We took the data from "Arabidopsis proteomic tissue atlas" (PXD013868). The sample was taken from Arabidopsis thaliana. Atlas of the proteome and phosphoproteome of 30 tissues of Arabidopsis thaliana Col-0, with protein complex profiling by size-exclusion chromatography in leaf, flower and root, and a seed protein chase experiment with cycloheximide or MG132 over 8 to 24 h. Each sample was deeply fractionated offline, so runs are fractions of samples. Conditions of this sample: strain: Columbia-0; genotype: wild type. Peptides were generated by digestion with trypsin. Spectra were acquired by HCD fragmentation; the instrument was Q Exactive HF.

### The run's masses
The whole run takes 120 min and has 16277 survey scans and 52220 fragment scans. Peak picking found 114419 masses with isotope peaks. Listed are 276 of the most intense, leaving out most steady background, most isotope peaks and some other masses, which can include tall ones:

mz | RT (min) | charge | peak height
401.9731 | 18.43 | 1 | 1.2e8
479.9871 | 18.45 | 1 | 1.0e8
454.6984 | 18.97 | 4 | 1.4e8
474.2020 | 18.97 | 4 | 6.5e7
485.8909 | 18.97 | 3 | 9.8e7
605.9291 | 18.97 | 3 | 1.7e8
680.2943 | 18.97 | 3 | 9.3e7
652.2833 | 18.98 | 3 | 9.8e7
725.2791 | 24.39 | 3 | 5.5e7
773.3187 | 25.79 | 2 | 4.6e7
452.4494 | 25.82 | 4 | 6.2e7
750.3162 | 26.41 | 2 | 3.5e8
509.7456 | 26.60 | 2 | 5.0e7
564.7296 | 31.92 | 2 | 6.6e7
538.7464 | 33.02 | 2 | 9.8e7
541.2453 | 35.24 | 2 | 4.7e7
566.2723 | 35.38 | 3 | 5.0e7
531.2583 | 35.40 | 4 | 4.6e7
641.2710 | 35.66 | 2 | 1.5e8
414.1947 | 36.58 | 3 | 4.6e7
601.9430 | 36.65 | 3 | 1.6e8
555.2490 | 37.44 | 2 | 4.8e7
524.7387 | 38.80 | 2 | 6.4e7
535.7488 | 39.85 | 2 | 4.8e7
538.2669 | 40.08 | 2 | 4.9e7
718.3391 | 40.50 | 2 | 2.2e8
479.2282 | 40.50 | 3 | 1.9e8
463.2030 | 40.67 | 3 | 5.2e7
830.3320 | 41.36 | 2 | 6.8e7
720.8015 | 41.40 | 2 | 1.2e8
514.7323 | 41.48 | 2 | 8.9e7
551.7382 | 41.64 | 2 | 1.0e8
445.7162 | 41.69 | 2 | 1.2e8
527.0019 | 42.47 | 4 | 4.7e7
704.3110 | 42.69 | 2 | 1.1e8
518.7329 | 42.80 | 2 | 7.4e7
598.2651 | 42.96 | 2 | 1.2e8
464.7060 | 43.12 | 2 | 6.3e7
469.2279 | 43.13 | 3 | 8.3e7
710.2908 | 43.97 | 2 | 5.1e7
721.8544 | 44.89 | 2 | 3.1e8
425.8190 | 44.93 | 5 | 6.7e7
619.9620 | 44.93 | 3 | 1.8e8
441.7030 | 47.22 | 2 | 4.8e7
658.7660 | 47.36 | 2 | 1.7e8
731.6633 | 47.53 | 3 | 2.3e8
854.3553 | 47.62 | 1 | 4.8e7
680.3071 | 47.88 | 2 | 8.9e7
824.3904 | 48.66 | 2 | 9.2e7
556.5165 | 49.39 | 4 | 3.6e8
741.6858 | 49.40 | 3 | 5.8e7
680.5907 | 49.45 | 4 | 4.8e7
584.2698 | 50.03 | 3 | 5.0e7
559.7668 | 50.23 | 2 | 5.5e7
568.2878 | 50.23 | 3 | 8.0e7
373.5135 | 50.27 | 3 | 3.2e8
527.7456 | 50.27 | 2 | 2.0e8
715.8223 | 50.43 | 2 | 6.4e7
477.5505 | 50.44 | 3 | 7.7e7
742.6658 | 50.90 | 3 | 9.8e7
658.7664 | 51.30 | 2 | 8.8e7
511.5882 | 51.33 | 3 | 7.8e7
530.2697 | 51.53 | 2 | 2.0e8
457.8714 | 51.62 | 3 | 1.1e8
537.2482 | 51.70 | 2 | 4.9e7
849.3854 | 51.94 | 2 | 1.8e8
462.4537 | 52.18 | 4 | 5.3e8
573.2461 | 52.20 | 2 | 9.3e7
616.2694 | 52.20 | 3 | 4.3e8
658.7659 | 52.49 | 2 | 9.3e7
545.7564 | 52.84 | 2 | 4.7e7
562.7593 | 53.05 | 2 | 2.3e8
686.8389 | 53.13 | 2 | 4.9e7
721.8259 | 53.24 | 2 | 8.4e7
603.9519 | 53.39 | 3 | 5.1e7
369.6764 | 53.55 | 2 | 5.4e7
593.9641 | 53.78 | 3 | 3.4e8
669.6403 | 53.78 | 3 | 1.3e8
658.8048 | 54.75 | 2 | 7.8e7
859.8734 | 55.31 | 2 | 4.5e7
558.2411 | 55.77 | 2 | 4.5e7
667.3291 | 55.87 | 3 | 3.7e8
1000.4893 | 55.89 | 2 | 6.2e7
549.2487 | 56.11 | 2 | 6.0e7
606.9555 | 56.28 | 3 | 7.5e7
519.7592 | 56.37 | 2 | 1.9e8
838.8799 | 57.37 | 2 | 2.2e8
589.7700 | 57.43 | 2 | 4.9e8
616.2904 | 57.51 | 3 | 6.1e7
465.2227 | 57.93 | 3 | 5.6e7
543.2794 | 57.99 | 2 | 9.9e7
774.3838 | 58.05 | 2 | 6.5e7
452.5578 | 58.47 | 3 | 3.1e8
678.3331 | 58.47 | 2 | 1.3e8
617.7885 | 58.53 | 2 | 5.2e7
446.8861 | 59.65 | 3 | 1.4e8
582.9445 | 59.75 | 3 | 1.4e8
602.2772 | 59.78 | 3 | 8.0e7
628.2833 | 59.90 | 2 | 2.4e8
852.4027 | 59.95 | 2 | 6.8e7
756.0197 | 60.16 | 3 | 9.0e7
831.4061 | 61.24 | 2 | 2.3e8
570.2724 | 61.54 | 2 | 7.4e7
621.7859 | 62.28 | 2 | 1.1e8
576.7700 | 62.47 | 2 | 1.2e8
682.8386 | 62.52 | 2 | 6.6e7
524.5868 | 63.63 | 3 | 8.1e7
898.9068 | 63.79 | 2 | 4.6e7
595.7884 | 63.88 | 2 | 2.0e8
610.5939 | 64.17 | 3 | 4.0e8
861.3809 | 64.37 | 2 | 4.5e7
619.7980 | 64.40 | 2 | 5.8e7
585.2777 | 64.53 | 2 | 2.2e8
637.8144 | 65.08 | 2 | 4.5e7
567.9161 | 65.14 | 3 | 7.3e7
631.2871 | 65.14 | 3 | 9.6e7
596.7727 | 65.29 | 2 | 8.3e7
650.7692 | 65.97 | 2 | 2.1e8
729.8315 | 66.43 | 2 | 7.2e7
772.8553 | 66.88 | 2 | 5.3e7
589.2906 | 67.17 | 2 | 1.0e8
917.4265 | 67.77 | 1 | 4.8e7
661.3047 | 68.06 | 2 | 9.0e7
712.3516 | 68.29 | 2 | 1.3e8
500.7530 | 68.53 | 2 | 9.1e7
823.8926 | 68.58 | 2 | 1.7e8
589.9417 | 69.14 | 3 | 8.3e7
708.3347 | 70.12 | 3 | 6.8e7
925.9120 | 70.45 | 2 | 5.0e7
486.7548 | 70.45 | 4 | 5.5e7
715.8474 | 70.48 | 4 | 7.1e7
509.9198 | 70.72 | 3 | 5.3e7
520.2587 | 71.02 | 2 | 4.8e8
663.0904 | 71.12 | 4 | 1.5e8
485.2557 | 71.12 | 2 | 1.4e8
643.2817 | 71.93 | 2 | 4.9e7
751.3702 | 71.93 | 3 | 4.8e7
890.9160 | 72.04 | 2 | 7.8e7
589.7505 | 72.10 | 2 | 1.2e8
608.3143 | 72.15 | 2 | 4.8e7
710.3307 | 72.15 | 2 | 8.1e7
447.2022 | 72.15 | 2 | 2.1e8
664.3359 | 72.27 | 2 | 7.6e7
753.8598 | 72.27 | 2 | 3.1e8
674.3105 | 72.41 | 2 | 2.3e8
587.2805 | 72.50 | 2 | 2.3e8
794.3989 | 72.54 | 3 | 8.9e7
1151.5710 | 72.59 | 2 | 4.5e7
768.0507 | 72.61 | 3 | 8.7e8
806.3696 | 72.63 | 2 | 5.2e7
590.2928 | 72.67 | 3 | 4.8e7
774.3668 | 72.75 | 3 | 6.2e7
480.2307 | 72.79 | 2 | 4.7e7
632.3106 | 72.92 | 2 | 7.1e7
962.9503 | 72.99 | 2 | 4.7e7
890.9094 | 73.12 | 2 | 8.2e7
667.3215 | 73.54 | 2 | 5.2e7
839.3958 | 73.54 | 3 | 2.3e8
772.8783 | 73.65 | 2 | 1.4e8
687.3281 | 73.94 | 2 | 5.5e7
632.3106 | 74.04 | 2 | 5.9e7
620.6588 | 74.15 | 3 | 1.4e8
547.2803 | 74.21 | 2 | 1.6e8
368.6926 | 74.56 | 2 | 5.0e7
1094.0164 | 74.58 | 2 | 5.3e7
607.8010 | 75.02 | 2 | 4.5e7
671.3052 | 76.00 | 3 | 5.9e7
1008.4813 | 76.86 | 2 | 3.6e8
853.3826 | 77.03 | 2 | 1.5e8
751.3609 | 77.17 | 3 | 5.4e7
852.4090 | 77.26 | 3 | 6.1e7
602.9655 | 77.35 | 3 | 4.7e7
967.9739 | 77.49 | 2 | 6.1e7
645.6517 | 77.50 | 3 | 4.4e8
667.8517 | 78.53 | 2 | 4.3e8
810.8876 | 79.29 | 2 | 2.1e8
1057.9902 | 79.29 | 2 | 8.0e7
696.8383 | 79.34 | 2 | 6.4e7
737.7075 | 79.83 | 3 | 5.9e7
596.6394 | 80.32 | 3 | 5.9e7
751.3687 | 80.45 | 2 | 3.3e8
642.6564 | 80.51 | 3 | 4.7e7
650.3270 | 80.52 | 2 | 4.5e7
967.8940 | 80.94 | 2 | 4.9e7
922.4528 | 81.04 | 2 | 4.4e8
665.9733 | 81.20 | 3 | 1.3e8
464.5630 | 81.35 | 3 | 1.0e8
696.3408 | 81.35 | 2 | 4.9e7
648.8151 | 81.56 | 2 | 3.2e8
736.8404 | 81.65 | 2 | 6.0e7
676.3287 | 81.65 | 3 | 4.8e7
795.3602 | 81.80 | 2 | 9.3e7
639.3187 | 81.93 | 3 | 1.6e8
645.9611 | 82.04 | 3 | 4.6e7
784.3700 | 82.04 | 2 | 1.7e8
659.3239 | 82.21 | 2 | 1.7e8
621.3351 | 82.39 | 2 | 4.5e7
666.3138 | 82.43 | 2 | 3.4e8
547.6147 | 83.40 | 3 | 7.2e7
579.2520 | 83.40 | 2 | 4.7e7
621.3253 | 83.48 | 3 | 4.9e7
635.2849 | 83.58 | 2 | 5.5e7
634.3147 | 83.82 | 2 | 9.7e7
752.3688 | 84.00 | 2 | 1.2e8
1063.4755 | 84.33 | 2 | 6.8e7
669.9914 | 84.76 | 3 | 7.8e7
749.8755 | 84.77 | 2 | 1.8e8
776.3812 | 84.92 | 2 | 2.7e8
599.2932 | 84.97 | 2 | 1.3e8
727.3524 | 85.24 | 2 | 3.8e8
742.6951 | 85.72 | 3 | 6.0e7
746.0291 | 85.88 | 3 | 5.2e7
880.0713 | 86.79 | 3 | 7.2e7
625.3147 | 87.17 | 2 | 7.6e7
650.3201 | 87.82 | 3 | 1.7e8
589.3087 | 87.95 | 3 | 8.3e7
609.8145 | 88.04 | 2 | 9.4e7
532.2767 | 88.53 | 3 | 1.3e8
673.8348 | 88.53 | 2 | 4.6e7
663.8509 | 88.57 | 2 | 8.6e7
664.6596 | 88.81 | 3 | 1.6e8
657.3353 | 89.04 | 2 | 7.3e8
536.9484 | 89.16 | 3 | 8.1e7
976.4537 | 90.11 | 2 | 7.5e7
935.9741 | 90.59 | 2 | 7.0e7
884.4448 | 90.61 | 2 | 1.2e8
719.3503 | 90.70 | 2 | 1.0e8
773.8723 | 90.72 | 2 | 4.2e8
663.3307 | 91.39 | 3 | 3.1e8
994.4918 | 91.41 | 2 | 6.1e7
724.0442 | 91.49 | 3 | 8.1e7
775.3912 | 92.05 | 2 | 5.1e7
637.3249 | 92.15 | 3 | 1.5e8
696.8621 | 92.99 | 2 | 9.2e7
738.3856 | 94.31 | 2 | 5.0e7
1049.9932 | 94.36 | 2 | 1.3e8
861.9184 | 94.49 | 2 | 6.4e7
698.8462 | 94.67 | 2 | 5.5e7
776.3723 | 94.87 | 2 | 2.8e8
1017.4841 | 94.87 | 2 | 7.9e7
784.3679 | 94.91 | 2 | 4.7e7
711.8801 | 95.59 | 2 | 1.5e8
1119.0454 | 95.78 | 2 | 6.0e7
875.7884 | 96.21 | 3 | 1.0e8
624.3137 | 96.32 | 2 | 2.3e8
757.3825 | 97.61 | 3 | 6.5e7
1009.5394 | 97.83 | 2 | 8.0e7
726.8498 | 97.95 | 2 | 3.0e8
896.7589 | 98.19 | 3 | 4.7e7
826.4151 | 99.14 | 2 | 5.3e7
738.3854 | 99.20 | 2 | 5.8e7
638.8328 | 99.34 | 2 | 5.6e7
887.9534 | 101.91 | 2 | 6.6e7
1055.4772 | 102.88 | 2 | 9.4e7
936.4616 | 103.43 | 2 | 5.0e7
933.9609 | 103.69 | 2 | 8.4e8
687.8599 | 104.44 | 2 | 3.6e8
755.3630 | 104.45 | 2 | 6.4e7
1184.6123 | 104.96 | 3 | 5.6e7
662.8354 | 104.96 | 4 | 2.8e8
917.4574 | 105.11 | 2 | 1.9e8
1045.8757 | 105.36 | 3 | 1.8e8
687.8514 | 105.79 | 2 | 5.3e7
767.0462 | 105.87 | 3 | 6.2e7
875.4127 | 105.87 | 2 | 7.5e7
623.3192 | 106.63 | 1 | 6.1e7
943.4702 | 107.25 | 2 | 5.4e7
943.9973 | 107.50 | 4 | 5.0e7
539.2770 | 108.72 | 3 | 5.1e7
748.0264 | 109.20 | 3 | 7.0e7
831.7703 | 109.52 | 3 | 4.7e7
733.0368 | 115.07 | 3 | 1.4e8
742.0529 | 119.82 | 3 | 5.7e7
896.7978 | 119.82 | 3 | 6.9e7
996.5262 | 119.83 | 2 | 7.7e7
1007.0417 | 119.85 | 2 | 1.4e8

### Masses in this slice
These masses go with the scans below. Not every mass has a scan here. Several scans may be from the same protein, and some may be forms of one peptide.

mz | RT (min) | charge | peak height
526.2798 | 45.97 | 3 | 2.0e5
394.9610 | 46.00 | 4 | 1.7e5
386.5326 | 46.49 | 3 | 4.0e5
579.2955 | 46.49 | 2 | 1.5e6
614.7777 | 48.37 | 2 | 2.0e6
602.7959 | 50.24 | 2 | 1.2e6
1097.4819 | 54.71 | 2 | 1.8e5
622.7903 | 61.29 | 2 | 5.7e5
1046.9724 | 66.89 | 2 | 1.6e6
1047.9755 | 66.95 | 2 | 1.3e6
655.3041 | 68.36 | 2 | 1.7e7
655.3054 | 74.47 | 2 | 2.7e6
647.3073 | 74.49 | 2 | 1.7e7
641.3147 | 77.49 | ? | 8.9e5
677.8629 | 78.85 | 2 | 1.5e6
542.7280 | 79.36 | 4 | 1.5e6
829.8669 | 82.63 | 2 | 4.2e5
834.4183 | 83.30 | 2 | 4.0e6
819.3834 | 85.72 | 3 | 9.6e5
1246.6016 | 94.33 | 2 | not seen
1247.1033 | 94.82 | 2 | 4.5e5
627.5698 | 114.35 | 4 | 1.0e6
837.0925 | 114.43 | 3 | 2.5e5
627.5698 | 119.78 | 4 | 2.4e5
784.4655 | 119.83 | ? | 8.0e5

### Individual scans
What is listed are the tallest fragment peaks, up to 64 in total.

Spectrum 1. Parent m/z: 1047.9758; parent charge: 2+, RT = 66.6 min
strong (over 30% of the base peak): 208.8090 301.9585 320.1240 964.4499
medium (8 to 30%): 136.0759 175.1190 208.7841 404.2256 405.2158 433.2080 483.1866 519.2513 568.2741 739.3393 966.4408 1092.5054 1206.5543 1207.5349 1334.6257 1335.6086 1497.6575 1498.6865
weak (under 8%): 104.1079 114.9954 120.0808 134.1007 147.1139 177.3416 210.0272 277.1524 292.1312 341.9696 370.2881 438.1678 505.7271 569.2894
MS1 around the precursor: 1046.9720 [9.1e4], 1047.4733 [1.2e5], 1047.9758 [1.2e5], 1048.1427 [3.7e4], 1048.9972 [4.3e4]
Peptide matches:
#1 FGDLYYQNQPQGYDSAAR with an M+2 precursor (very strong)
Annotation: 175.1190 is y1, 404.2256 is y4, 519.2513 is y5, 739.3393 is y7, 964.4499 is y9, 1092.5054 is y10, 1206.5543 is y11, 1334.6257 is y12, 1497.6575 is y13, 320.1240 is b3, 433.2080 is b4, 292.1312 is a3, 405.2158 is a4, 277.1524 is internal LY, 568.2741 is internal LYYQ, 120.0808 is F immonium, 136.0759 is Y immonium

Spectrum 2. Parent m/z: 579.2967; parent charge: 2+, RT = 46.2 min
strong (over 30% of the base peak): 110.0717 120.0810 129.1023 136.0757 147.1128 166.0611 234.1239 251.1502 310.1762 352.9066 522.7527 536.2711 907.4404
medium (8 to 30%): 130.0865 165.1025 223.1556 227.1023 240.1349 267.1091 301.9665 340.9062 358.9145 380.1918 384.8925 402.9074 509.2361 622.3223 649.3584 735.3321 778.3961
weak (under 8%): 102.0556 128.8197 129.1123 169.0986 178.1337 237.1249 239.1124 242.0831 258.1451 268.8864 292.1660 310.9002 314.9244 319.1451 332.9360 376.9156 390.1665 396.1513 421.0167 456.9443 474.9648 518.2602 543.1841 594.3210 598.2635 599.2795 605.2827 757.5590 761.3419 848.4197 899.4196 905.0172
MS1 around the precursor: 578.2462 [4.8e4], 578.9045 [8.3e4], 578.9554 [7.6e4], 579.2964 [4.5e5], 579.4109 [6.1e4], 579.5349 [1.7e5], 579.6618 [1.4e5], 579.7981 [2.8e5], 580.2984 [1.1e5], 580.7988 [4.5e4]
Peptide matches:
#1 IHEEIPEYK (very strong)
Annotation: 147.1128 is y1, 310.1762 is y2, 536.2711 is y4, 649.3584 is y5, 778.3961 is y6, 907.4404 is y7, 522.7527 is y8++, 251.1502 is b2, 380.1918 is b3, 509.2361 is b4, 622.3223 is b5, 848.4197 is b7, 129.1023 is y1-H2O, 130.0865 is y1-NH3, 292.1660 is y2-H2O, 518.2602 is y4-H2O, 223.1556 is a2, 594.3210 is a5, 227.1023 is internal PE, 239.1124 is internal HE-CO, 267.1091 is internal HE, 390.1665 is internal PEY, 396.1513 is internal HEE, 102.0556 is E immonium, 110.0717 is H immonium, 136.0757 is Y immonium

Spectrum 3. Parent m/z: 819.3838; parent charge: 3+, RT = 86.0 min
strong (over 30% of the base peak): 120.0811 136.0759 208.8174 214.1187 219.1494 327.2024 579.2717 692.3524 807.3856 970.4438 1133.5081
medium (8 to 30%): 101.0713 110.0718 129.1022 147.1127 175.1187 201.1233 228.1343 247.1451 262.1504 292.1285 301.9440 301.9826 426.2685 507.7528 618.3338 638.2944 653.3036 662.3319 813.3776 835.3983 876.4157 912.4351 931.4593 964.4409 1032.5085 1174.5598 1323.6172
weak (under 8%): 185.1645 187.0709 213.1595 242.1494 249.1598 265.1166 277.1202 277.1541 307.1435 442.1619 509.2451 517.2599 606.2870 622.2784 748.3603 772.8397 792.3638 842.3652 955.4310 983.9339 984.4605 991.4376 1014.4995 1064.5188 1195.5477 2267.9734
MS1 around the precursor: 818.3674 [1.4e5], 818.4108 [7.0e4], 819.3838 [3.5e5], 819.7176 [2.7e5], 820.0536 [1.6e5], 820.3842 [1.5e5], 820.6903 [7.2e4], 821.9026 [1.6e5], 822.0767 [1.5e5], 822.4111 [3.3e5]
Peptide matches:
#1 VGPLHNPSETYQYYDLPFC[Carbamidomethyl]R (strong)
Annotation: 175.1187 is y1, 579.2717 is y4, 692.3524 is y5, 807.3856 is y6, 970.4438 is y7, 1133.5081 is y8, 618.3338 is b6, 931.4593 is b9, 1032.5085 is b10, 1323.6172 is b12, 622.2784 is y9-H2O++, 1014.4995 is b10-H2O, 507.7528 is b10-H2O++, 129.1022 is a2, 813.3776 is parent-H2O+++, 265.1166 is internal TY, 292.1285 is internal YQ, 442.1619 is internal YYD, 101.0713 is Q immonium, 110.0718 is H immonium, 120.0811 is F immonium, 136.0759 is Y immonium

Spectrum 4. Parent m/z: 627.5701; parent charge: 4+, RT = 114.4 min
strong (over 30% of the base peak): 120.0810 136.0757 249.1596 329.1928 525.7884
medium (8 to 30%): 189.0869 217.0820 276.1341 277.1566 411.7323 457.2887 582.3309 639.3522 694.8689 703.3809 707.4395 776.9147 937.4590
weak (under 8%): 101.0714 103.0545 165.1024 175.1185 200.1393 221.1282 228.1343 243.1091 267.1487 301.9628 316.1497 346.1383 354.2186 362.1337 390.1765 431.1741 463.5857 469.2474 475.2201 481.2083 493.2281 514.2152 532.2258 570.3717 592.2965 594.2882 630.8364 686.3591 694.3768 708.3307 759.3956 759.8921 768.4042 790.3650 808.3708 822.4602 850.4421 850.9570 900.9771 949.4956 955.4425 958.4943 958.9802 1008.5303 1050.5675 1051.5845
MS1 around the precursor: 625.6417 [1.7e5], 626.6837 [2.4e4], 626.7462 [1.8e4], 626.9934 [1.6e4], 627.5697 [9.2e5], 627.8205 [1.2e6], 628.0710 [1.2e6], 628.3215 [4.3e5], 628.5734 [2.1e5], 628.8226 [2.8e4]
Peptide matches:
#1 LYSEVDTFFQNILDDHLKPGR (very strong)
Annotation: 175.1185 is y1, 329.1928 is y3, 165.1024 is y3++, 457.2887 is y4, 570.3717 is y5, 707.4395 is y6, 354.2186 is y6++, 822.4602 is y7, 411.7323 is y7++, 469.2474 is y8++, 1050.5675 is y9, 525.7884 is y9++, 582.3309 is y10++, 639.3522 is y11++, 703.3809 is y12++, 776.9147 is y13++, 850.4421 is y14++, 900.9771 is y15++, 958.4943 is y16++, 277.1566 is b2, 493.2281 is b4, 592.2965 is b5, 808.3708 is b7, 955.4425 is b8, 630.8364 is y11-NH3++, 694.3768 is y12-H2O++, 694.8689 is y12-NH3++, 768.4042 is y13-NH3++, 475.2201 is b4-H2O, 790.3650 is b7-H2O, 249.1596 is a2, 189.0869 is internal SE-CO, 200.1393 is internal NI-CO, 217.0820 is internal SE, 228.1343 is internal NI, 243.1091 is internal QN, 276.1341 is internal FQ, 316.1497 is internal SEV, 390.1765 is internal FQN, 431.1741 is internal SEVD, 101.0714 is Q immonium, 120.0810 is F immonium, 136.0757 is Y immonium

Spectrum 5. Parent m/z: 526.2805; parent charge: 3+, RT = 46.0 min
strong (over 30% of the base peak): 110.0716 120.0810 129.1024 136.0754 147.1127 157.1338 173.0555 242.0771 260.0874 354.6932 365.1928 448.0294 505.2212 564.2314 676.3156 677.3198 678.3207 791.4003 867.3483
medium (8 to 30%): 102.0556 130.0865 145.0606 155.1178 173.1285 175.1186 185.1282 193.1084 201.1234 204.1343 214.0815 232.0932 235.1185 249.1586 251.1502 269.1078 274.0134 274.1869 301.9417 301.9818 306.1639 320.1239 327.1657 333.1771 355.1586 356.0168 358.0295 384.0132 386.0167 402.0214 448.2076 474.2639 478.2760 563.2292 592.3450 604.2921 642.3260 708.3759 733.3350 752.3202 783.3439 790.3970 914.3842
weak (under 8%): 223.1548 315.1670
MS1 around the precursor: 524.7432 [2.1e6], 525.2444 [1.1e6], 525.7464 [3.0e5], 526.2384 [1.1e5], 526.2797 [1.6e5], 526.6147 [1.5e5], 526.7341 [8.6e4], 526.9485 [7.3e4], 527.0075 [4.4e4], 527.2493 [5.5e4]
Peptide matches:
#1 INHIYIDPHNVNK (very strong)
Annotation: 147.1127 is y1, 474.2639 is y4, 306.1639 is y5++, 708.3759 is y6, 354.6932 is y6++, 365.1928 is b3, 478.2760 is b4, 129.1024 is y1-H2O, 130.0865 is y1-NH3, 110.0716 is H immonium, 136.0754 is Y immonium
Apparently also in the isolation window: DGSILDDEGK/2 at m/z 524.74, with 173.0555 is b2, 204.1343 is y2, 260.0874 is b3, 333.1771 is y3, 563.2292 is y5, 676.3156 is y6

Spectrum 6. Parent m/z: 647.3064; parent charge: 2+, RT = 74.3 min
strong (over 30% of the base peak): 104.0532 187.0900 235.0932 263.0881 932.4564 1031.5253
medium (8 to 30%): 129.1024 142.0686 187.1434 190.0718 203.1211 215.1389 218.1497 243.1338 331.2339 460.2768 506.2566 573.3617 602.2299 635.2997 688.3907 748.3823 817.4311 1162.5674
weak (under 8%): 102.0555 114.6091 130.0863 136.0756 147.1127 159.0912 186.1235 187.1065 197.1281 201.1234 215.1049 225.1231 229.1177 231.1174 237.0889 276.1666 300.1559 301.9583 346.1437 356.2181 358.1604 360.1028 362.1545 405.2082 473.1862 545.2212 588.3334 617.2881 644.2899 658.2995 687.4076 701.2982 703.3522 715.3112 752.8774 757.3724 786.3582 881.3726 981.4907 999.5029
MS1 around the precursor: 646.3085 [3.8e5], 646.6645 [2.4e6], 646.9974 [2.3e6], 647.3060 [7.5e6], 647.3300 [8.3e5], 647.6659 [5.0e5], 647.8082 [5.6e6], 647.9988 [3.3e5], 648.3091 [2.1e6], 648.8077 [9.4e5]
Peptide matches:
#1 MMVDEDLELAK (very strong)
Annotation: 147.1127 is y1, 218.1497 is y2, 331.2339 is y3, 460.2768 is y4, 573.3617 is y5, 688.3907 is y6, 817.4311 is y7, 932.4564 is y8, 1031.5253 is y9, 1162.5674 is y10, 263.0881 is b2, 362.1545 is b3, 129.1024 is y1-H2O, 130.0863 is y1-NH3, 201.1234 is y2-NH3, 235.0932 is a2, 187.1065 is internal VD-CO, 203.1211 is internal MV-CO, 215.1049 is internal VD, 215.1389 is internal LE-CO, 225.1231 is internal LE-H2O, 229.1177 is internal DL, 231.1174 is internal MV, 243.1338 is internal LE, 346.1437 is internal MVD, 356.2181 is internal LEL, 358.1604 is internal EDL, 360.1028 is internal DED, 473.1862 is internal DEDL, 102.0555 is E immonium, 104.0532 is M immonium

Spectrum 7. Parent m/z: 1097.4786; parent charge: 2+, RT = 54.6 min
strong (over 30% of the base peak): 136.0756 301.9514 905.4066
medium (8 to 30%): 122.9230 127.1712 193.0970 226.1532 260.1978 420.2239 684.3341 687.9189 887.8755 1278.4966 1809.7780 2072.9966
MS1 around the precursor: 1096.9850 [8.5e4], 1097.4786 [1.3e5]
Peptide matches:
#1 GYYPDSPDKENQDTYC[Carbamidomethyl]IK with an M+1 precursor (weak)
Annotation: 260.1978 is y2, 420.2239 is y3, 684.3341 is y5, 1809.7780 is y15, 905.4066 is y15++, 193.0970 is a2, 136.0756 is Y immonium

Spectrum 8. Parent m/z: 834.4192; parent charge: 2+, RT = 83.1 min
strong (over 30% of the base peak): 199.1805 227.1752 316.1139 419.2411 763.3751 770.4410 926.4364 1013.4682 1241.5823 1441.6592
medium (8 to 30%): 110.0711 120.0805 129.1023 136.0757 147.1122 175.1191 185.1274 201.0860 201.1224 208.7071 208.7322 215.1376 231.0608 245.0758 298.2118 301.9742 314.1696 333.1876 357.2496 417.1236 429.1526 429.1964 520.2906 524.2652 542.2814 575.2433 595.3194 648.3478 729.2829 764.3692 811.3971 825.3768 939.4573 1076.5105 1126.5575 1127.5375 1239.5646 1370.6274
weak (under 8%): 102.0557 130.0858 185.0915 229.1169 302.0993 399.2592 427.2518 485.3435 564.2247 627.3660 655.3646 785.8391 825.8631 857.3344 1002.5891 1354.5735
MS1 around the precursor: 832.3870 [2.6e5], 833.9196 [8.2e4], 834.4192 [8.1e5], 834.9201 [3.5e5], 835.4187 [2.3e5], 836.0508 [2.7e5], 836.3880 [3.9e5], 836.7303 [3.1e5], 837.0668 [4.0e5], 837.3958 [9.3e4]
Peptide matches:
#1 ILAEDLSYDQTPFR (very strong)
Annotation: 175.1191 is y1, 419.2411 is y3, 520.2906 is y4, 648.3478 is y5, 763.3751 is y6, 926.4364 is y7, 1013.4682 is y8, 1126.5575 is y9, 1241.5823 is y10, 1370.6274 is y11, 1441.6592 is y12, 227.1752 is b2, 298.2118 is b3, 427.2518 is b4, 542.2814 is b5, 655.3646 is b6, 524.2652 is b5-H2O, 199.1805 is a2, 399.2592 is a4, 185.1274 is internal LA, 201.0860 is internal AE, 201.1224 is internal LS, 229.1169 is internal DL, 245.0758 is internal ED, 314.1696 is internal LAE, 316.1139 is internal AED, 429.1964 is internal LAED, 102.0557 is E immonium, 120.0805 is F immonium, 136.0757 is Y immonium

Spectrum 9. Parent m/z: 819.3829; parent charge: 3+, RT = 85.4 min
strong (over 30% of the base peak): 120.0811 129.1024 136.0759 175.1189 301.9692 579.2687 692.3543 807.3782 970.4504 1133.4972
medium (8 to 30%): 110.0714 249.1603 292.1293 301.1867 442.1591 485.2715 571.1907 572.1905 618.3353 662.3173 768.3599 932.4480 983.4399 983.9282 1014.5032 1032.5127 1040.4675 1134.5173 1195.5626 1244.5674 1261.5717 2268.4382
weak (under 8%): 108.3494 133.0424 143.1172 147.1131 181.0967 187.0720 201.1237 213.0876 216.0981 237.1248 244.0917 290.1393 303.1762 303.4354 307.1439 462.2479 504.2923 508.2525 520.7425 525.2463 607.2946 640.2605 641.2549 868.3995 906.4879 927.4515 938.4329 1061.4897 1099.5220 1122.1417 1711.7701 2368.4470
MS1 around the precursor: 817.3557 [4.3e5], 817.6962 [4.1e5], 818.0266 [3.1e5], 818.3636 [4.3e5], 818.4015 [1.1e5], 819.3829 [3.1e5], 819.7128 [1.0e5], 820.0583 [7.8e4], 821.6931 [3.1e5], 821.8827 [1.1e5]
The same precursor as scan 3. The peaks in common include scan 3's b6, b10, y1, y4, y5, y6, y7 and y8.
Peptide matches:
#1 VGPLHNPSETYQYYDLPFC[Carbamidomethyl]R (very strong)
Annotation: 175.1189 is y1, 579.2687 is y4, 290.1393 is y4++, 692.3543 is y5, 807.3782 is y6, 970.4504 is y7, 1133.4972 is y8, 1261.5717 is y9, 504.2923 is b5, 618.3353 is b6, 1032.5127 is b10, 1195.5626 is b11, 662.3173 is b12++, 1061.4897 is b18++, 1014.5032 is b10-H2O, 508.2525 is b10-NH3++, 129.1024 is a2, 292.1293 is internal YQ, 442.1591 is internal YYD, 462.2479 is internal PLHN, 110.0714 is H immonium, 120.0811 is F immonium, 133.0424 is C(cam) immonium, 136.0759 is Y immonium

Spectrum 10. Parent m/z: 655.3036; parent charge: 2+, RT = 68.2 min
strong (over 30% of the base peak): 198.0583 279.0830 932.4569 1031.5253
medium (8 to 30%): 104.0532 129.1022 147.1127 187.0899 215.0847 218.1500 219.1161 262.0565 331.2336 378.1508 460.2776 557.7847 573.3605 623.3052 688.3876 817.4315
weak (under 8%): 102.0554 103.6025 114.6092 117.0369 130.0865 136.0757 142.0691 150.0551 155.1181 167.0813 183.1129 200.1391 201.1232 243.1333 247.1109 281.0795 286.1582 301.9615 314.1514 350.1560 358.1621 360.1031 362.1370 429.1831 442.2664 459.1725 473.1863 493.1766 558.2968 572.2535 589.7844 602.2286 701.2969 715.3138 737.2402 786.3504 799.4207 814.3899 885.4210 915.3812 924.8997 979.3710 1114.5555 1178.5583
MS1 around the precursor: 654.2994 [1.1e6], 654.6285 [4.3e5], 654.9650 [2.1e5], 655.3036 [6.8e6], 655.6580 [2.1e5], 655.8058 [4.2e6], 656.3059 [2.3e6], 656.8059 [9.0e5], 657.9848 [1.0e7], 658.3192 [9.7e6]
Compared with scan 6, this peptide measures about 15.99 Da heavier. Recurring here: scan 6's y2, y3, y4, y5, y6, y7, y8 and y9. Shifted by that mass: scan 6's b2 to 279.0830, b3 to 378.1508, y10 to 1178.5583.
Peptide matches:
#1 MM[Oxidation]VDEDLELAK (very strong)
Annotation: 147.1127 is y1, 218.1500 is y2, 331.2336 is y3, 460.2776 is y4, 573.3605 is y5, 688.3876 is y6, 817.4315 is y7, 932.4569 is y8, 1031.5253 is y9, 1178.5583 is y10, 589.7844 is y10++, 279.0830 is b2, 378.1508 is b3, 493.1766 is b4, 979.3710 is b8, 129.1022 is y1-H2O, 130.0865 is y1-NH3, 200.1391 is y2-H2O, 201.1232 is y2-NH3, 442.2664 is y4-H2O, 799.4207 is y7-H2O, 1114.5555 is y10-CH4SO, 557.7847 is y10-CH4SO++, 215.0847 is b2-CH4SO, 314.1514 is b3-CH4SO, 429.1831 is b4-CH4SO, 915.3812 is b8-CH4SO, 350.1560 is a3, 623.3052 is parent-CH4SO++, 219.1161 is internal M[Oxidation]V-CO, 243.1333 is internal LE, 247.1109 is internal M[Oxidation]V, 358.1621 is internal EDL, 360.1031 is internal DED, 362.1370 is internal M[Oxidation]VD, 459.1725 is internal VDED, 473.1863 is internal DEDL, 102.0554 is E immonium, 104.0532 is M immonium

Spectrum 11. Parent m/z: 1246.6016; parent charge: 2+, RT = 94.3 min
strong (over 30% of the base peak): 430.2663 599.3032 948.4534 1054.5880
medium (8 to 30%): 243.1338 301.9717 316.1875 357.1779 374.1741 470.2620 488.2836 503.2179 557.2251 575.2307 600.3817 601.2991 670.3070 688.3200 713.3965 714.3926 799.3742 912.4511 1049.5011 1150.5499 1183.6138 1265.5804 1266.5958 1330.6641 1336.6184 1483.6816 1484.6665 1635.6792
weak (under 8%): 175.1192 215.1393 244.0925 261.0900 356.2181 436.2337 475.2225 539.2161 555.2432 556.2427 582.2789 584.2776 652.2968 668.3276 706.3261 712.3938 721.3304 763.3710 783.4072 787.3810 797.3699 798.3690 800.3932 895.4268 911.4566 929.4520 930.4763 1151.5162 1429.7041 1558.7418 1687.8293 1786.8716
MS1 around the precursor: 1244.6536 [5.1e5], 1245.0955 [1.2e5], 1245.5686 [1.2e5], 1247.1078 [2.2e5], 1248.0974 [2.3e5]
Peptide matches:
#1 DSTSTTIVEEVM[Oxidation]EPDEIGLPSVK (strong)
Annotation: 430.2663 is y4, 600.3817 is y6, 1054.5880 is y10, 1183.6138 is y11, 1330.6641 is y12, 1429.7041 is y13, 1558.7418 is y14, 1687.8293 is y15, 1786.8716 is y16, 706.3261 is b7, 316.1875 is y3-NH3, 575.2307 is b6-H2O, 688.3200 is b7-H2O, 787.3810 is b8-H2O

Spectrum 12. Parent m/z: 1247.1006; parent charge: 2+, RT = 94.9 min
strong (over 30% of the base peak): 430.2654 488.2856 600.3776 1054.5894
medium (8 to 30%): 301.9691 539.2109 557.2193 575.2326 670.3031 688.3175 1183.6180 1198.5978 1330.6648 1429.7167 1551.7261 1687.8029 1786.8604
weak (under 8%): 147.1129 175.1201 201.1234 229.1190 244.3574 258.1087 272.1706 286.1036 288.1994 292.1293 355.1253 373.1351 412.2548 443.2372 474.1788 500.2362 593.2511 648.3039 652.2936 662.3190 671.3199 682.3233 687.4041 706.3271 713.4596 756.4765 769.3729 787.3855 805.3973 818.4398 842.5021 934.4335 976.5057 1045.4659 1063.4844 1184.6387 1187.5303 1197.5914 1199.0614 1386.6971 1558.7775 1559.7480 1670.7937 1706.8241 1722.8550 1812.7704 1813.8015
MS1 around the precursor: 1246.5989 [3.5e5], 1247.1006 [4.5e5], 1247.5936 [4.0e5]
Peptide matches:
#1 DSTSTTIVEEVM[Oxidation]EPDEIGLPSVK with an M+1 precursor (very strong)
Annotation: 147.1129 is y1, 430.2654 is y4, 600.3776 is y6, 713.4596 is y7, 842.5021 is y8, 1054.5894 is y10, 1183.6180 is y11, 1330.6648 is y12, 1429.7167 is y13, 1558.7775 is y14, 1687.8029 is y15, 1786.8604 is y16, 593.2511 is b6, 706.3271 is b7, 805.3973 is b8, 934.4335 is b9, 1063.4844 is b10, 412.2548 is y4-H2O, 1670.7937 is y15-NH3, 286.1036 is b3-H2O, 373.1351 is b4-H2O, 474.1788 is b5-H2O, 575.2326 is b6-H2O, 688.3175 is b7-H2O, 787.3855 is b8-H2O, 1045.4659 is b10-H2O, 201.1234 is internal VE-CO, 229.1190 is internal VE

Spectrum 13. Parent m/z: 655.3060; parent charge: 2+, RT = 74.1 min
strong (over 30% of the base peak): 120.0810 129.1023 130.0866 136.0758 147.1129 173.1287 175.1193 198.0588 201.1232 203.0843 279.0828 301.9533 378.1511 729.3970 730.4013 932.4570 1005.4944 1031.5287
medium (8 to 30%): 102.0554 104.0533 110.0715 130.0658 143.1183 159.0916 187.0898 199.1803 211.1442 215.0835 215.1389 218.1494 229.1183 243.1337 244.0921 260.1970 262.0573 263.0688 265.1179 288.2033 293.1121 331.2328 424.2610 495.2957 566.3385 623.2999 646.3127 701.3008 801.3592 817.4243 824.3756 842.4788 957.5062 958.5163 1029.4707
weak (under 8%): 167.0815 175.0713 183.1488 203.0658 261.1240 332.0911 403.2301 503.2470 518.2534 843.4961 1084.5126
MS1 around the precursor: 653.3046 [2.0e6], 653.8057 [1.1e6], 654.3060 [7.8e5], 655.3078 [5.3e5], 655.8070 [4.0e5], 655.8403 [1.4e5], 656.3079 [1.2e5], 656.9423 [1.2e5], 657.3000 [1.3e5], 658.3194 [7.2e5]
The same precursor as scan 10, but 6 min later. Shared peaks include that scan's b2, b3, y1, y2, y3, y7, y8 and y9.
Peptide matches:
#1 MM[Oxidation]VDEDLELAK (moderate)
#2 M[Oxidation]MVDEDLELAK (very weak)
Annotation (best match): 147.1129 is y1, 218.1494 is y2, 331.2328 is y3, 817.4243 is y7, 932.4570 is y8, 1031.5287 is y9, 279.0828 is b2, 378.1511 is b3, 129.1023 is y1-H2O, 130.0866 is y1-NH3, 201.1232 is y2-NH3, 215.0835 is b2-CH4SO, 623.2999 is parent-CH4SO++, 102.0554 is E immonium, 104.0533 is M immonium

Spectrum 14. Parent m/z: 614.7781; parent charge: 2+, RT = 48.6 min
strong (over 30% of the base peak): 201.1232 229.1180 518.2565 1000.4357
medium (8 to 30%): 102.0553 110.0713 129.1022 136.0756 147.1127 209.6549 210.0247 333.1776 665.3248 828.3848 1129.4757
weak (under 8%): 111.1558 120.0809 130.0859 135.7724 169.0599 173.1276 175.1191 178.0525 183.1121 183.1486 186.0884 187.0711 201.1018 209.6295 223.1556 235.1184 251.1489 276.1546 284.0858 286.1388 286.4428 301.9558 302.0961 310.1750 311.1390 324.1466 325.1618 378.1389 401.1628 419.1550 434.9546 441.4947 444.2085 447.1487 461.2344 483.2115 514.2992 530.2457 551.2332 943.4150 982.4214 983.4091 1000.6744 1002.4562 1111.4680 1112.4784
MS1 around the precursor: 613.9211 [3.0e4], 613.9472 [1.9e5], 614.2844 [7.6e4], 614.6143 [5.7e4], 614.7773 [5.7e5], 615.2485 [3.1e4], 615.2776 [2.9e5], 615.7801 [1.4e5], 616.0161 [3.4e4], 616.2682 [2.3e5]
Peptide matches:
#1 VEGDYFGQGEK (very strong)
Annotation: 147.1127 is y1, 276.1546 is y2, 333.1776 is y3, 461.2344 is y4, 518.2565 is y5, 665.3248 is y6, 828.3848 is y7, 943.4150 is y8, 1000.4357 is y9, 1129.4757 is y10, 229.1180 is b2, 286.1388 is b3, 401.1628 is b4, 129.1022 is y1-H2O, 130.0859 is y1-NH3, 444.2085 is y4-NH3, 982.4214 is y9-H2O, 983.4091 is y9-NH3, 1111.4680 is y10-H2O, 201.1232 is a2, 169.0599 is internal EG-H2O, 186.0884 is internal GQ, 187.0711 is internal EG, 284.0858 is internal EGD-H2O, 302.0961 is internal EGD, 311.1390 is internal YF, 102.0553 is E immonium, 120.0809 is F immonium, 136.0756 is Y immonium

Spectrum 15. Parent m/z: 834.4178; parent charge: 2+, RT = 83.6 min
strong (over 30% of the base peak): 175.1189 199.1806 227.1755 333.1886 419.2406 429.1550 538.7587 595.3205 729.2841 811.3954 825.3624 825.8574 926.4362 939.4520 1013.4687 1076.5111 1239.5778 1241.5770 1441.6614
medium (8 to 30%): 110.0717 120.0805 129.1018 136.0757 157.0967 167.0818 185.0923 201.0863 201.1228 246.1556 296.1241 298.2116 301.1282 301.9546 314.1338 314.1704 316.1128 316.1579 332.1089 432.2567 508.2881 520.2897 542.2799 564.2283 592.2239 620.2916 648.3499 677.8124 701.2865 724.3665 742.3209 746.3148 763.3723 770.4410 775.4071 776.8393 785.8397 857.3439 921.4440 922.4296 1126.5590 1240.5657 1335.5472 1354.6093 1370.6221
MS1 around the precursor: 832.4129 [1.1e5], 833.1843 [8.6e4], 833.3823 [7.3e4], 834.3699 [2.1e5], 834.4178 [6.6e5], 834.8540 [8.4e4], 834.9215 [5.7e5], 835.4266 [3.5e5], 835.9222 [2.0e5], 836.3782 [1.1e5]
The same precursor as scan 8. The peaks in common include scan 8's y5, y6, y7, y8, y9, y10, y11 and y12.
Peptide matches:
#1 ILAEDLSYDQTPFR (very strong)
Annotation: 175.1189 is y1, 419.2406 is y3, 520.2897 is y4, 648.3499 is y5, 763.3723 is y6, 926.4362 is y7, 1013.4687 is y8, 1126.5590 is y9, 1241.5770 is y10, 1370.6221 is y11, 1441.6614 is y12, 227.1755 is b2, 298.2116 is b3, 542.2799 is b5, 199.1806 is a2, 314.1704 is internal LAE, 316.1128 is internal AED, 120.0805 is F immonium, 136.0757 is Y immonium

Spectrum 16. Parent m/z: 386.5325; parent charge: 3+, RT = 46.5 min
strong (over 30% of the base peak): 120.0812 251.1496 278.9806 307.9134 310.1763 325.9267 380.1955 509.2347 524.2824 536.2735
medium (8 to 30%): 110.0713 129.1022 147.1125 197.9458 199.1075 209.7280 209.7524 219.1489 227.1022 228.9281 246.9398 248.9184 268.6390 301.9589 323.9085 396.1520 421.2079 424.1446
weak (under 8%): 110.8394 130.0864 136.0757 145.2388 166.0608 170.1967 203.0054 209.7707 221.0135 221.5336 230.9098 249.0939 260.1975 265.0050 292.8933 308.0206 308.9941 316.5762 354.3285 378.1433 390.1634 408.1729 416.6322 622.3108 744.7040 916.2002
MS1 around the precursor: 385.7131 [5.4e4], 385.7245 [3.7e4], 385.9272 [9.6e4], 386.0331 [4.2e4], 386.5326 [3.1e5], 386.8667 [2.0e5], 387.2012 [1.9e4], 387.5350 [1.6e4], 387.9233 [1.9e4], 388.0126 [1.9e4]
Same neutral mass as scan 2, at another charge and at about the same time. Recurring here: scan 2's b2, b3, b4, y1, y2 and y4.
Peptide matches:
#1 IHEEIPEYK (very strong)
Annotation: 147.1125 is y1, 310.1763 is y2, 536.2735 is y4, 268.6390 is y4++, 251.1496 is b2, 380.1955 is b3, 509.2347 is b4, 129.1022 is y1-H2O, 130.0864 is y1-NH3, 421.2079 is y3-H2O, 378.1433 is internal HEE-H2O, 390.1634 is internal PEY, 396.1520 is internal HEE, 110.0713 is H immonium, 136.0757 is Y immonium

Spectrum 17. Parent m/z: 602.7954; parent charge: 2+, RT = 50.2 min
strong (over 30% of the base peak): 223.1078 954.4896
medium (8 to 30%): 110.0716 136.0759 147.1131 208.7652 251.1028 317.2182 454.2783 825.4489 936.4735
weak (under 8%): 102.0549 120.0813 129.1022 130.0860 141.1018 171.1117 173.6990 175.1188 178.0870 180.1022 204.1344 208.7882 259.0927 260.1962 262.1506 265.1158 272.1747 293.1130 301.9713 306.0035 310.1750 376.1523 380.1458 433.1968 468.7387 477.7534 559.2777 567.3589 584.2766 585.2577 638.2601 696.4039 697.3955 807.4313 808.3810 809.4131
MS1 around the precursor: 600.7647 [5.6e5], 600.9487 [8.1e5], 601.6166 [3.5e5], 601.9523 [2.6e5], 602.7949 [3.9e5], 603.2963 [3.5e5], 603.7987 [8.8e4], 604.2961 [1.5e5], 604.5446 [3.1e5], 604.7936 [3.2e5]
Peptide matches:
#1 SYEEEIHGLK (very strong)
Annotation: 147.1131 is y1, 260.1962 is y2, 317.2182 is y3, 454.2783 is y4, 567.3589 is y5, 696.4039 is y6, 825.4489 is y7, 954.4896 is y8, 477.7534 is y8++, 559.2777 is y9++, 251.1028 is b2, 380.1458 is b3, 129.1022 is y1-H2O, 130.0860 is y1-NH3, 807.4313 is y7-H2O, 936.4735 is y8-H2O, 468.7387 is y8-H2O++, 223.1078 is a2, 171.1117 is internal GL, 259.0927 is internal EE, 293.1130 is internal YE, 102.0549 is E immonium, 110.0716 is H immonium, 136.0759 is Y immonium

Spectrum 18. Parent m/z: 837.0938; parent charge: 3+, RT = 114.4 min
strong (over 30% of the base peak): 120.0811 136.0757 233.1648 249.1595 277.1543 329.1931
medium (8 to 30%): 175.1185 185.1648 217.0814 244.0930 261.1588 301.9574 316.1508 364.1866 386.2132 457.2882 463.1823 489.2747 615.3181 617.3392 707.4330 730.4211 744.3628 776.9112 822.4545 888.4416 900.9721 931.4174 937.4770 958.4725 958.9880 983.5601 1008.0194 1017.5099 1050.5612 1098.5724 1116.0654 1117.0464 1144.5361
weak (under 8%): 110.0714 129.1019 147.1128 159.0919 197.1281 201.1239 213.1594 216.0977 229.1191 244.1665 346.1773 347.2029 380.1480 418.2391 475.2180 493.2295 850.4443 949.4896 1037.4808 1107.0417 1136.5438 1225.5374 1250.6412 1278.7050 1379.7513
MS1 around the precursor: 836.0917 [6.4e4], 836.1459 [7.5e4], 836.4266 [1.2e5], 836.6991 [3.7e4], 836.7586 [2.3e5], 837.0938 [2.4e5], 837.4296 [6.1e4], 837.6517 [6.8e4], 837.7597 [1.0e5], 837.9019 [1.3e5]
Peptide matches:
#1 LYSEVDTFFQNILDDHLKPGR with an M+2 precursor (very strong)
Annotation: 175.1185 is y1, 329.1931 is y3, 457.2882 is y4, 707.4330 is y6, 822.4545 is y7, 937.4770 is y8, 1050.5612 is y9, 776.9112 is y13++, 850.4443 is y14++, 900.9721 is y15++, 958.4725 is y16++, 1008.0194 is y17++, 1116.0654 is y19++, 277.1543 is b2, 364.1866 is b3, 493.2295 is b4, 949.4896 is y16-H2O++, 1107.0417 is y19-H2O++, 346.1773 is b3-H2O, 475.2180 is b4-H2O, 249.1595 is a2, 201.1239 is internal EV-CO, 217.0814 is internal SE, 229.1191 is internal EV, 316.1508 is internal SEV, 110.0714 is H immonium, 120.0811 is F immonium, 136.0757 is Y immonium

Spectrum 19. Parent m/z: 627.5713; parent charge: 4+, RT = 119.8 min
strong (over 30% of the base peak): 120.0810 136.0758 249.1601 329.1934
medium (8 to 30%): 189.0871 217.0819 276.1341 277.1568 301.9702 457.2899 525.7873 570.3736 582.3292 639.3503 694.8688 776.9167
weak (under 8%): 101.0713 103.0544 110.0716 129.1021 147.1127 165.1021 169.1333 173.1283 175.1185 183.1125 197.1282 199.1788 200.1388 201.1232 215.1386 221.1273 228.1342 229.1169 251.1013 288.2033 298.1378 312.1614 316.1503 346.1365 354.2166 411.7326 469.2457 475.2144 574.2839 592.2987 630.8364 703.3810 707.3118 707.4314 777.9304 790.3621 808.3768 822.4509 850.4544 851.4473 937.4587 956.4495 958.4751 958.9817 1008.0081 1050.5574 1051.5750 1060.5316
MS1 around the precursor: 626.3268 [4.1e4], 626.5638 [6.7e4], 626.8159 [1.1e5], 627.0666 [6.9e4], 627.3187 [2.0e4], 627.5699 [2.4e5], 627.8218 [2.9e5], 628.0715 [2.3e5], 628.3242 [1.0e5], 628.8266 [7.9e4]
Same precursor as scan 4, but 5 min later. The peaks in common include that scan's y9, y9++, y10++, y11++, y12++, y13++, y14++ and y16++.
Peptide matches:
#1 LYSEVDTFFQNILDDHLKPGR (very strong)
Annotation: 175.1185 is y1, 329.1934 is y3, 165.1021 is y3++, 457.2899 is y4, 570.3736 is y5, 707.4314 is y6, 354.2166 is y6++, 822.4509 is y7, 411.7326 is y7++, 469.2457 is y8++, 1050.5574 is y9, 525.7873 is y9++, 582.3292 is y10++, 639.3503 is y11++, 703.3810 is y12++, 776.9167 is y13++, 850.4544 is y14++, 958.4751 is y16++, 1008.0081 is y17++, 277.1568 is b2, 592.2987 is b5, 707.3118 is b6, 808.3768 is b7, 312.1614 is y3-NH3, 630.8364 is y11-NH3++, 694.8688 is y12-NH3++, 475.2144 is b4-H2O, 574.2839 is b5-H2O, 790.3621 is b7-H2O, 249.1601 is a2, 189.0871 is internal SE-CO, 200.1388 is internal NI-CO, 201.1232 is internal EV-CO, 217.0819 is internal SE, 228.1342 is internal NI, 229.1169 is internal EV, 251.1013 is internal YS, 276.1341 is internal FQ, 298.1378 is internal SEV-H2O, 316.1503 is internal SEV, 101.0713 is Q immonium, 110.0716 is H immonium, 120.0810 is F immonium, 136.0758 is Y immonium

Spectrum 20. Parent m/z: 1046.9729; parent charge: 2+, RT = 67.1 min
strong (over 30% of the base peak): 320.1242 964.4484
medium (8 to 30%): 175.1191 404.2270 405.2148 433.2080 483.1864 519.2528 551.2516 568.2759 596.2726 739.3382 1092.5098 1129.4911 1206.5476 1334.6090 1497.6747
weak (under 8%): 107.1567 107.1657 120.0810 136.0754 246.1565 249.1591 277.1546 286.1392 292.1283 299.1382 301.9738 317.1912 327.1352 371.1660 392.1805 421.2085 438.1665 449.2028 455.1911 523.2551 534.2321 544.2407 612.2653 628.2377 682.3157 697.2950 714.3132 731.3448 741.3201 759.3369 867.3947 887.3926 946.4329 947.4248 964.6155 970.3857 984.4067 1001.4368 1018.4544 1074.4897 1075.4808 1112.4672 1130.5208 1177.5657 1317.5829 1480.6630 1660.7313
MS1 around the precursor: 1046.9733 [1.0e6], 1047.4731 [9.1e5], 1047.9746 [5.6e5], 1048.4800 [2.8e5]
Peptide matches:
#1 FGDLYYQNQPQGYDSAAR (very strong)
Annotation: 175.1191 is y1, 246.1565 is y2, 317.1912 is y3, 404.2270 is y4, 519.2528 is y5, 682.3157 is y6, 739.3382 is y7, 867.3947 is y8, 964.4484 is y9, 1092.5098 is y10, 1206.5476 is y11, 1334.6090 is y12, 1497.6747 is y13, 1660.7313 is y14, 320.1242 is b3, 433.2080 is b4, 596.2726 is b5, 759.3369 is b6, 887.3926 is b7, 1001.4368 is b8, 1129.4911 is b9, 946.4329 is y9-H2O, 947.4248 is y9-NH3, 1074.4897 is y10-H2O, 1075.4808 is y10-NH3, 1317.5829 is y12-NH3, 741.3201 is b6-H2O, 984.4067 is b8-NH3, 1112.4672 is b9-NH3, 292.1283 is a3, 405.2148 is a4, 568.2759 is a5, 731.3448 is a6, 249.1591 is internal LY-CO, 277.1546 is internal LY, 286.1392 is internal GDL, 299.1382 is internal YY-CO, 327.1352 is internal YY, 371.1660 is internal QNQ, 392.1805 is internal DLY, 449.2028 is internal GDLY, 455.1911 is internal YYQ, 534.2321 is internal YQNQ, 120.0810 is F immonium, 136.0754 is Y immonium

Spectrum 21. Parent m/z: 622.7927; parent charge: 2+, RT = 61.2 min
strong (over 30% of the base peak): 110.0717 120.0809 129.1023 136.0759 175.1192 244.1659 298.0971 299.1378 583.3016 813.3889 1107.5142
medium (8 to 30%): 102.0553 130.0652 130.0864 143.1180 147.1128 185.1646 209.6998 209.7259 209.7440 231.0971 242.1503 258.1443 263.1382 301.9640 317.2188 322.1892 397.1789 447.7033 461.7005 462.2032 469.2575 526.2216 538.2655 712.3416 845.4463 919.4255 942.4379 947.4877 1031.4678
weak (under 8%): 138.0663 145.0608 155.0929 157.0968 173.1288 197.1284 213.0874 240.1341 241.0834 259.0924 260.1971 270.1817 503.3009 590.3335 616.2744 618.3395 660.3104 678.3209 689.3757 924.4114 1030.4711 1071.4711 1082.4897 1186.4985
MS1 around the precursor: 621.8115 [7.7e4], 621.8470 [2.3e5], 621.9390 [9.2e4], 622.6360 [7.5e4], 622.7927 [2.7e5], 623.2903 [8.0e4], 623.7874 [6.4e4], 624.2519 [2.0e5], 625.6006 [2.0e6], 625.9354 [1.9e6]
Peptide matches:
#1 HC[Carbamidomethyl]EDISWGLK (very strong)
Annotation: 147.1128 is y1, 260.1971 is y2, 317.2188 is y3, 503.3009 is y4, 590.3335 is y5, 947.4877 is y8, 1107.5142 is y9, 298.0971 is b2, 129.1023 is y1-H2O, 130.0864 is y1-NH3, 102.0553 is E immonium, 110.0717 is H immonium
Apparently also in the isolation window: YYDDAAC[Carbamidomethyl]VLR/2 at m/z 623.28, with 175.1192 is y1, 618.3395 is y5, 689.3757 is y6, 919.4255 is y8, 1082.4897 is y9

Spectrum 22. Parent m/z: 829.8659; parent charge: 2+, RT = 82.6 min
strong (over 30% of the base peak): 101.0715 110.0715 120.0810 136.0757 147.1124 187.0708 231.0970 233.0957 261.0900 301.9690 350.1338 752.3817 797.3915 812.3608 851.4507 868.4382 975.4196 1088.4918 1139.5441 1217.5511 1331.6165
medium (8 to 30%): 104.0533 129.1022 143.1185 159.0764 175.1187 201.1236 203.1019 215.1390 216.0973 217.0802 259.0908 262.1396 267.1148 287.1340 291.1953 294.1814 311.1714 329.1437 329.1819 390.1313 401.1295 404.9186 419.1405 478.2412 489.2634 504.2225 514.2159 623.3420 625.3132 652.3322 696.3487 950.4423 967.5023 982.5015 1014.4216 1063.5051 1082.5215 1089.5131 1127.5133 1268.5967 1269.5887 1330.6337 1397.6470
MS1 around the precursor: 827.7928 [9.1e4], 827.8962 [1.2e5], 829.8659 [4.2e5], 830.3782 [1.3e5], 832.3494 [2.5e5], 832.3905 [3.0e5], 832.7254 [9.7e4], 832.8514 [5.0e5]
Peptide matches:
#1 MEEEGDVATAFTMAR with an M+1 precursor (strong)
Annotation: 175.1187 is y1, 478.2412 is y4, 625.3132 is y5, 696.3487 is y6, 797.3915 is y7, 868.4382 is y8, 967.5023 is y9, 1082.5215 is y10, 1139.5441 is y11, 1268.5967 is y12, 1397.6470 is y13, 261.0900 is b2, 390.1313 is b3, 233.0957 is a2, 104.0533 is M immonium, 120.0810 is F immonium
Apparently also in the isolation window: LSQLELYC[Carbamidomethyl]YNLDK/2 at m/z 829.91, with 147.1124 is y1, 201.1236 is b2, 262.1396 is y2, 329.1819 is b3, 489.2634 is y4, 652.3322 is y5, 812.3608 is y6, 975.4196 is y7, 1217.5511 is y9, 1330.6337 is y10

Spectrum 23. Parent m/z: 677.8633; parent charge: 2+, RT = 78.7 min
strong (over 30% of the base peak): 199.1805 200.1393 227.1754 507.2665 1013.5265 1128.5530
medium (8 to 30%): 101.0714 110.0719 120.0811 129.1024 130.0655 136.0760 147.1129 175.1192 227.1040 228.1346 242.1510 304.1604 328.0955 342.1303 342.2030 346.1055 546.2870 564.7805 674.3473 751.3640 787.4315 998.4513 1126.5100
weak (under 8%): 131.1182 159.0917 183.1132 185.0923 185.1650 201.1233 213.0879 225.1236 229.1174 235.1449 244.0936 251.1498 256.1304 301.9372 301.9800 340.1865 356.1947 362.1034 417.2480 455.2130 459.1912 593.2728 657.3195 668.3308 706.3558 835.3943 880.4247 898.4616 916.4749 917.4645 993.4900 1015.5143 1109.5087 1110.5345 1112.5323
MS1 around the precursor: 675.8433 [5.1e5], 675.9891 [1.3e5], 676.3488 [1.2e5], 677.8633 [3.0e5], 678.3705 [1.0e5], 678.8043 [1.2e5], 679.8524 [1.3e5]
Peptide matches:
#1 LIDPELQELER (very strong)
Annotation: 175.1192 is y1, 304.1604 is y2, 417.2480 is y3, 546.2870 is y4, 674.3473 is y5, 787.4315 is y6, 916.4749 is y7, 1013.5265 is y8, 507.2665 is y8++, 1128.5530 is y9, 564.7805 is y9++, 227.1754 is b2, 342.2030 is b3, 657.3195 is y5-NH3, 898.4616 is y7-H2O, 1110.5345 is y9-H2O, 199.1805 is a2, 185.0923 is internal DP-CO, 201.1233 is internal ID-CO, 213.0879 is internal DP, 227.1040 is internal PE, 229.1174 is internal ID, 242.1510 is internal LQ, 340.1865 is internal PEL, 342.1303 is internal DPE, 455.2130 is internal IDPE, 101.0714 is Q immonium

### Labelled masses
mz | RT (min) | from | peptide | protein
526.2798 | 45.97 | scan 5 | INHIYIDPHNVNK | MUR1
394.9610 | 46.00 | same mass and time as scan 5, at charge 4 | INHIYIDPHNVNK | MUR1
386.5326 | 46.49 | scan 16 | IHEEIPEYK | WEB1
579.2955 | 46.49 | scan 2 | IHEEIPEYK | WEB1
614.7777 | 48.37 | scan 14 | VEGDYFGQGEK | TMN5
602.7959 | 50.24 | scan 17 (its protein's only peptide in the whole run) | SYEEEIHGLK | At5g41620 (rests on one peptide)
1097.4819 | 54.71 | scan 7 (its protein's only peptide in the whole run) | GYYPDSPDKENQDTYC[Carbamidomethyl]IK with an M+1 precursor (uncertain) | At3g06270, if the peptide is right (rests on one peptide)
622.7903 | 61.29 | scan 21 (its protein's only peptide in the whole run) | HC[Carbamidomethyl]EDISWGLK | FUT1 (or a close relative) (rests on one peptide)
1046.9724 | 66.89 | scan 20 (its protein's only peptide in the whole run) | FGDLYYQNQPQGYDSAAR | HCR1 (rests on one peptide)
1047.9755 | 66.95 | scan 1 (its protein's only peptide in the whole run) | FGDLYYQNQPQGYDSAAR with an M+2 precursor | HCR1 (rests on one peptide)
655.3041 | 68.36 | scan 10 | MM[Oxidation]VDEDLELAK | MUR1 (or a close relative)
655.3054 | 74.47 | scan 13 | MM[Oxidation]VDEDLELAK (site uncertain) | MUR1 (or a close relative)
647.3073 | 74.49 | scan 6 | MMVDEDLELAK | MUR1 (or a close relative)
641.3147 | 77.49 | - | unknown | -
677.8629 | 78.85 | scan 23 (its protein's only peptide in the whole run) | LIDPELQELER | non-specific serine/threonine protein kinase (A0A7G2F6V9) (rests on one peptide)
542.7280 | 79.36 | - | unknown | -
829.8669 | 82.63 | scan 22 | MEEEGDVATAFTMAR with an M+1 precursor | PRS4
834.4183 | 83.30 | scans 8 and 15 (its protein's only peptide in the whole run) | ILAEDLSYDQTPFR | At3g06270 (rests on one peptide)
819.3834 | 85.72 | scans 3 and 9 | VGPLHNPSETYQYYDLPFC[Carbamidomethyl]R | TMN5
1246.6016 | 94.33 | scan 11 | DSTSTTIVEEVM[Oxidation]EPDEIGLPSVK | WEB1
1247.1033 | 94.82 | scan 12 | DSTSTTIVEEVM[Oxidation]EPDEIGLPSVK with an M+1 precursor | WEB1
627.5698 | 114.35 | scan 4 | LYSEVDTFFQNILDDHLKPGR | CYP71B28
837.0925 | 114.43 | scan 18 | LYSEVDTFFQNILDDHLKPGR with an M+2 precursor | CYP71B28
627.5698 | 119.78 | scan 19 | LYSEVDTFFQNILDDHLKPGR | CYP71B28
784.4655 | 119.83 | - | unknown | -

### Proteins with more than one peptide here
- Scans 2, 11, 12 and 16: 2 peptides of Protein WEAK CHLOROPLAST MOVEMENT UNDER BLUE LIGHT 1 (WEB1, O48724). These scans cover residues 99-121 and 208-216 of its 807 residues.
- Scans 3, 9 and 14: 2 peptides of Transmembrane 9 superfamily member 5 (TMN5, F4HW17). These scans cover residues 42-61 and 138-148 of its 589 residues.
- Scans 5, 6, 10 and 13: 2 peptides of GDP-mannose 4,6 dehydratase 2 (MUR1, P93031). These scans cover residues 70-82 and 346-356 of its 373 residues. 1 of the peptides could also come from a close relative.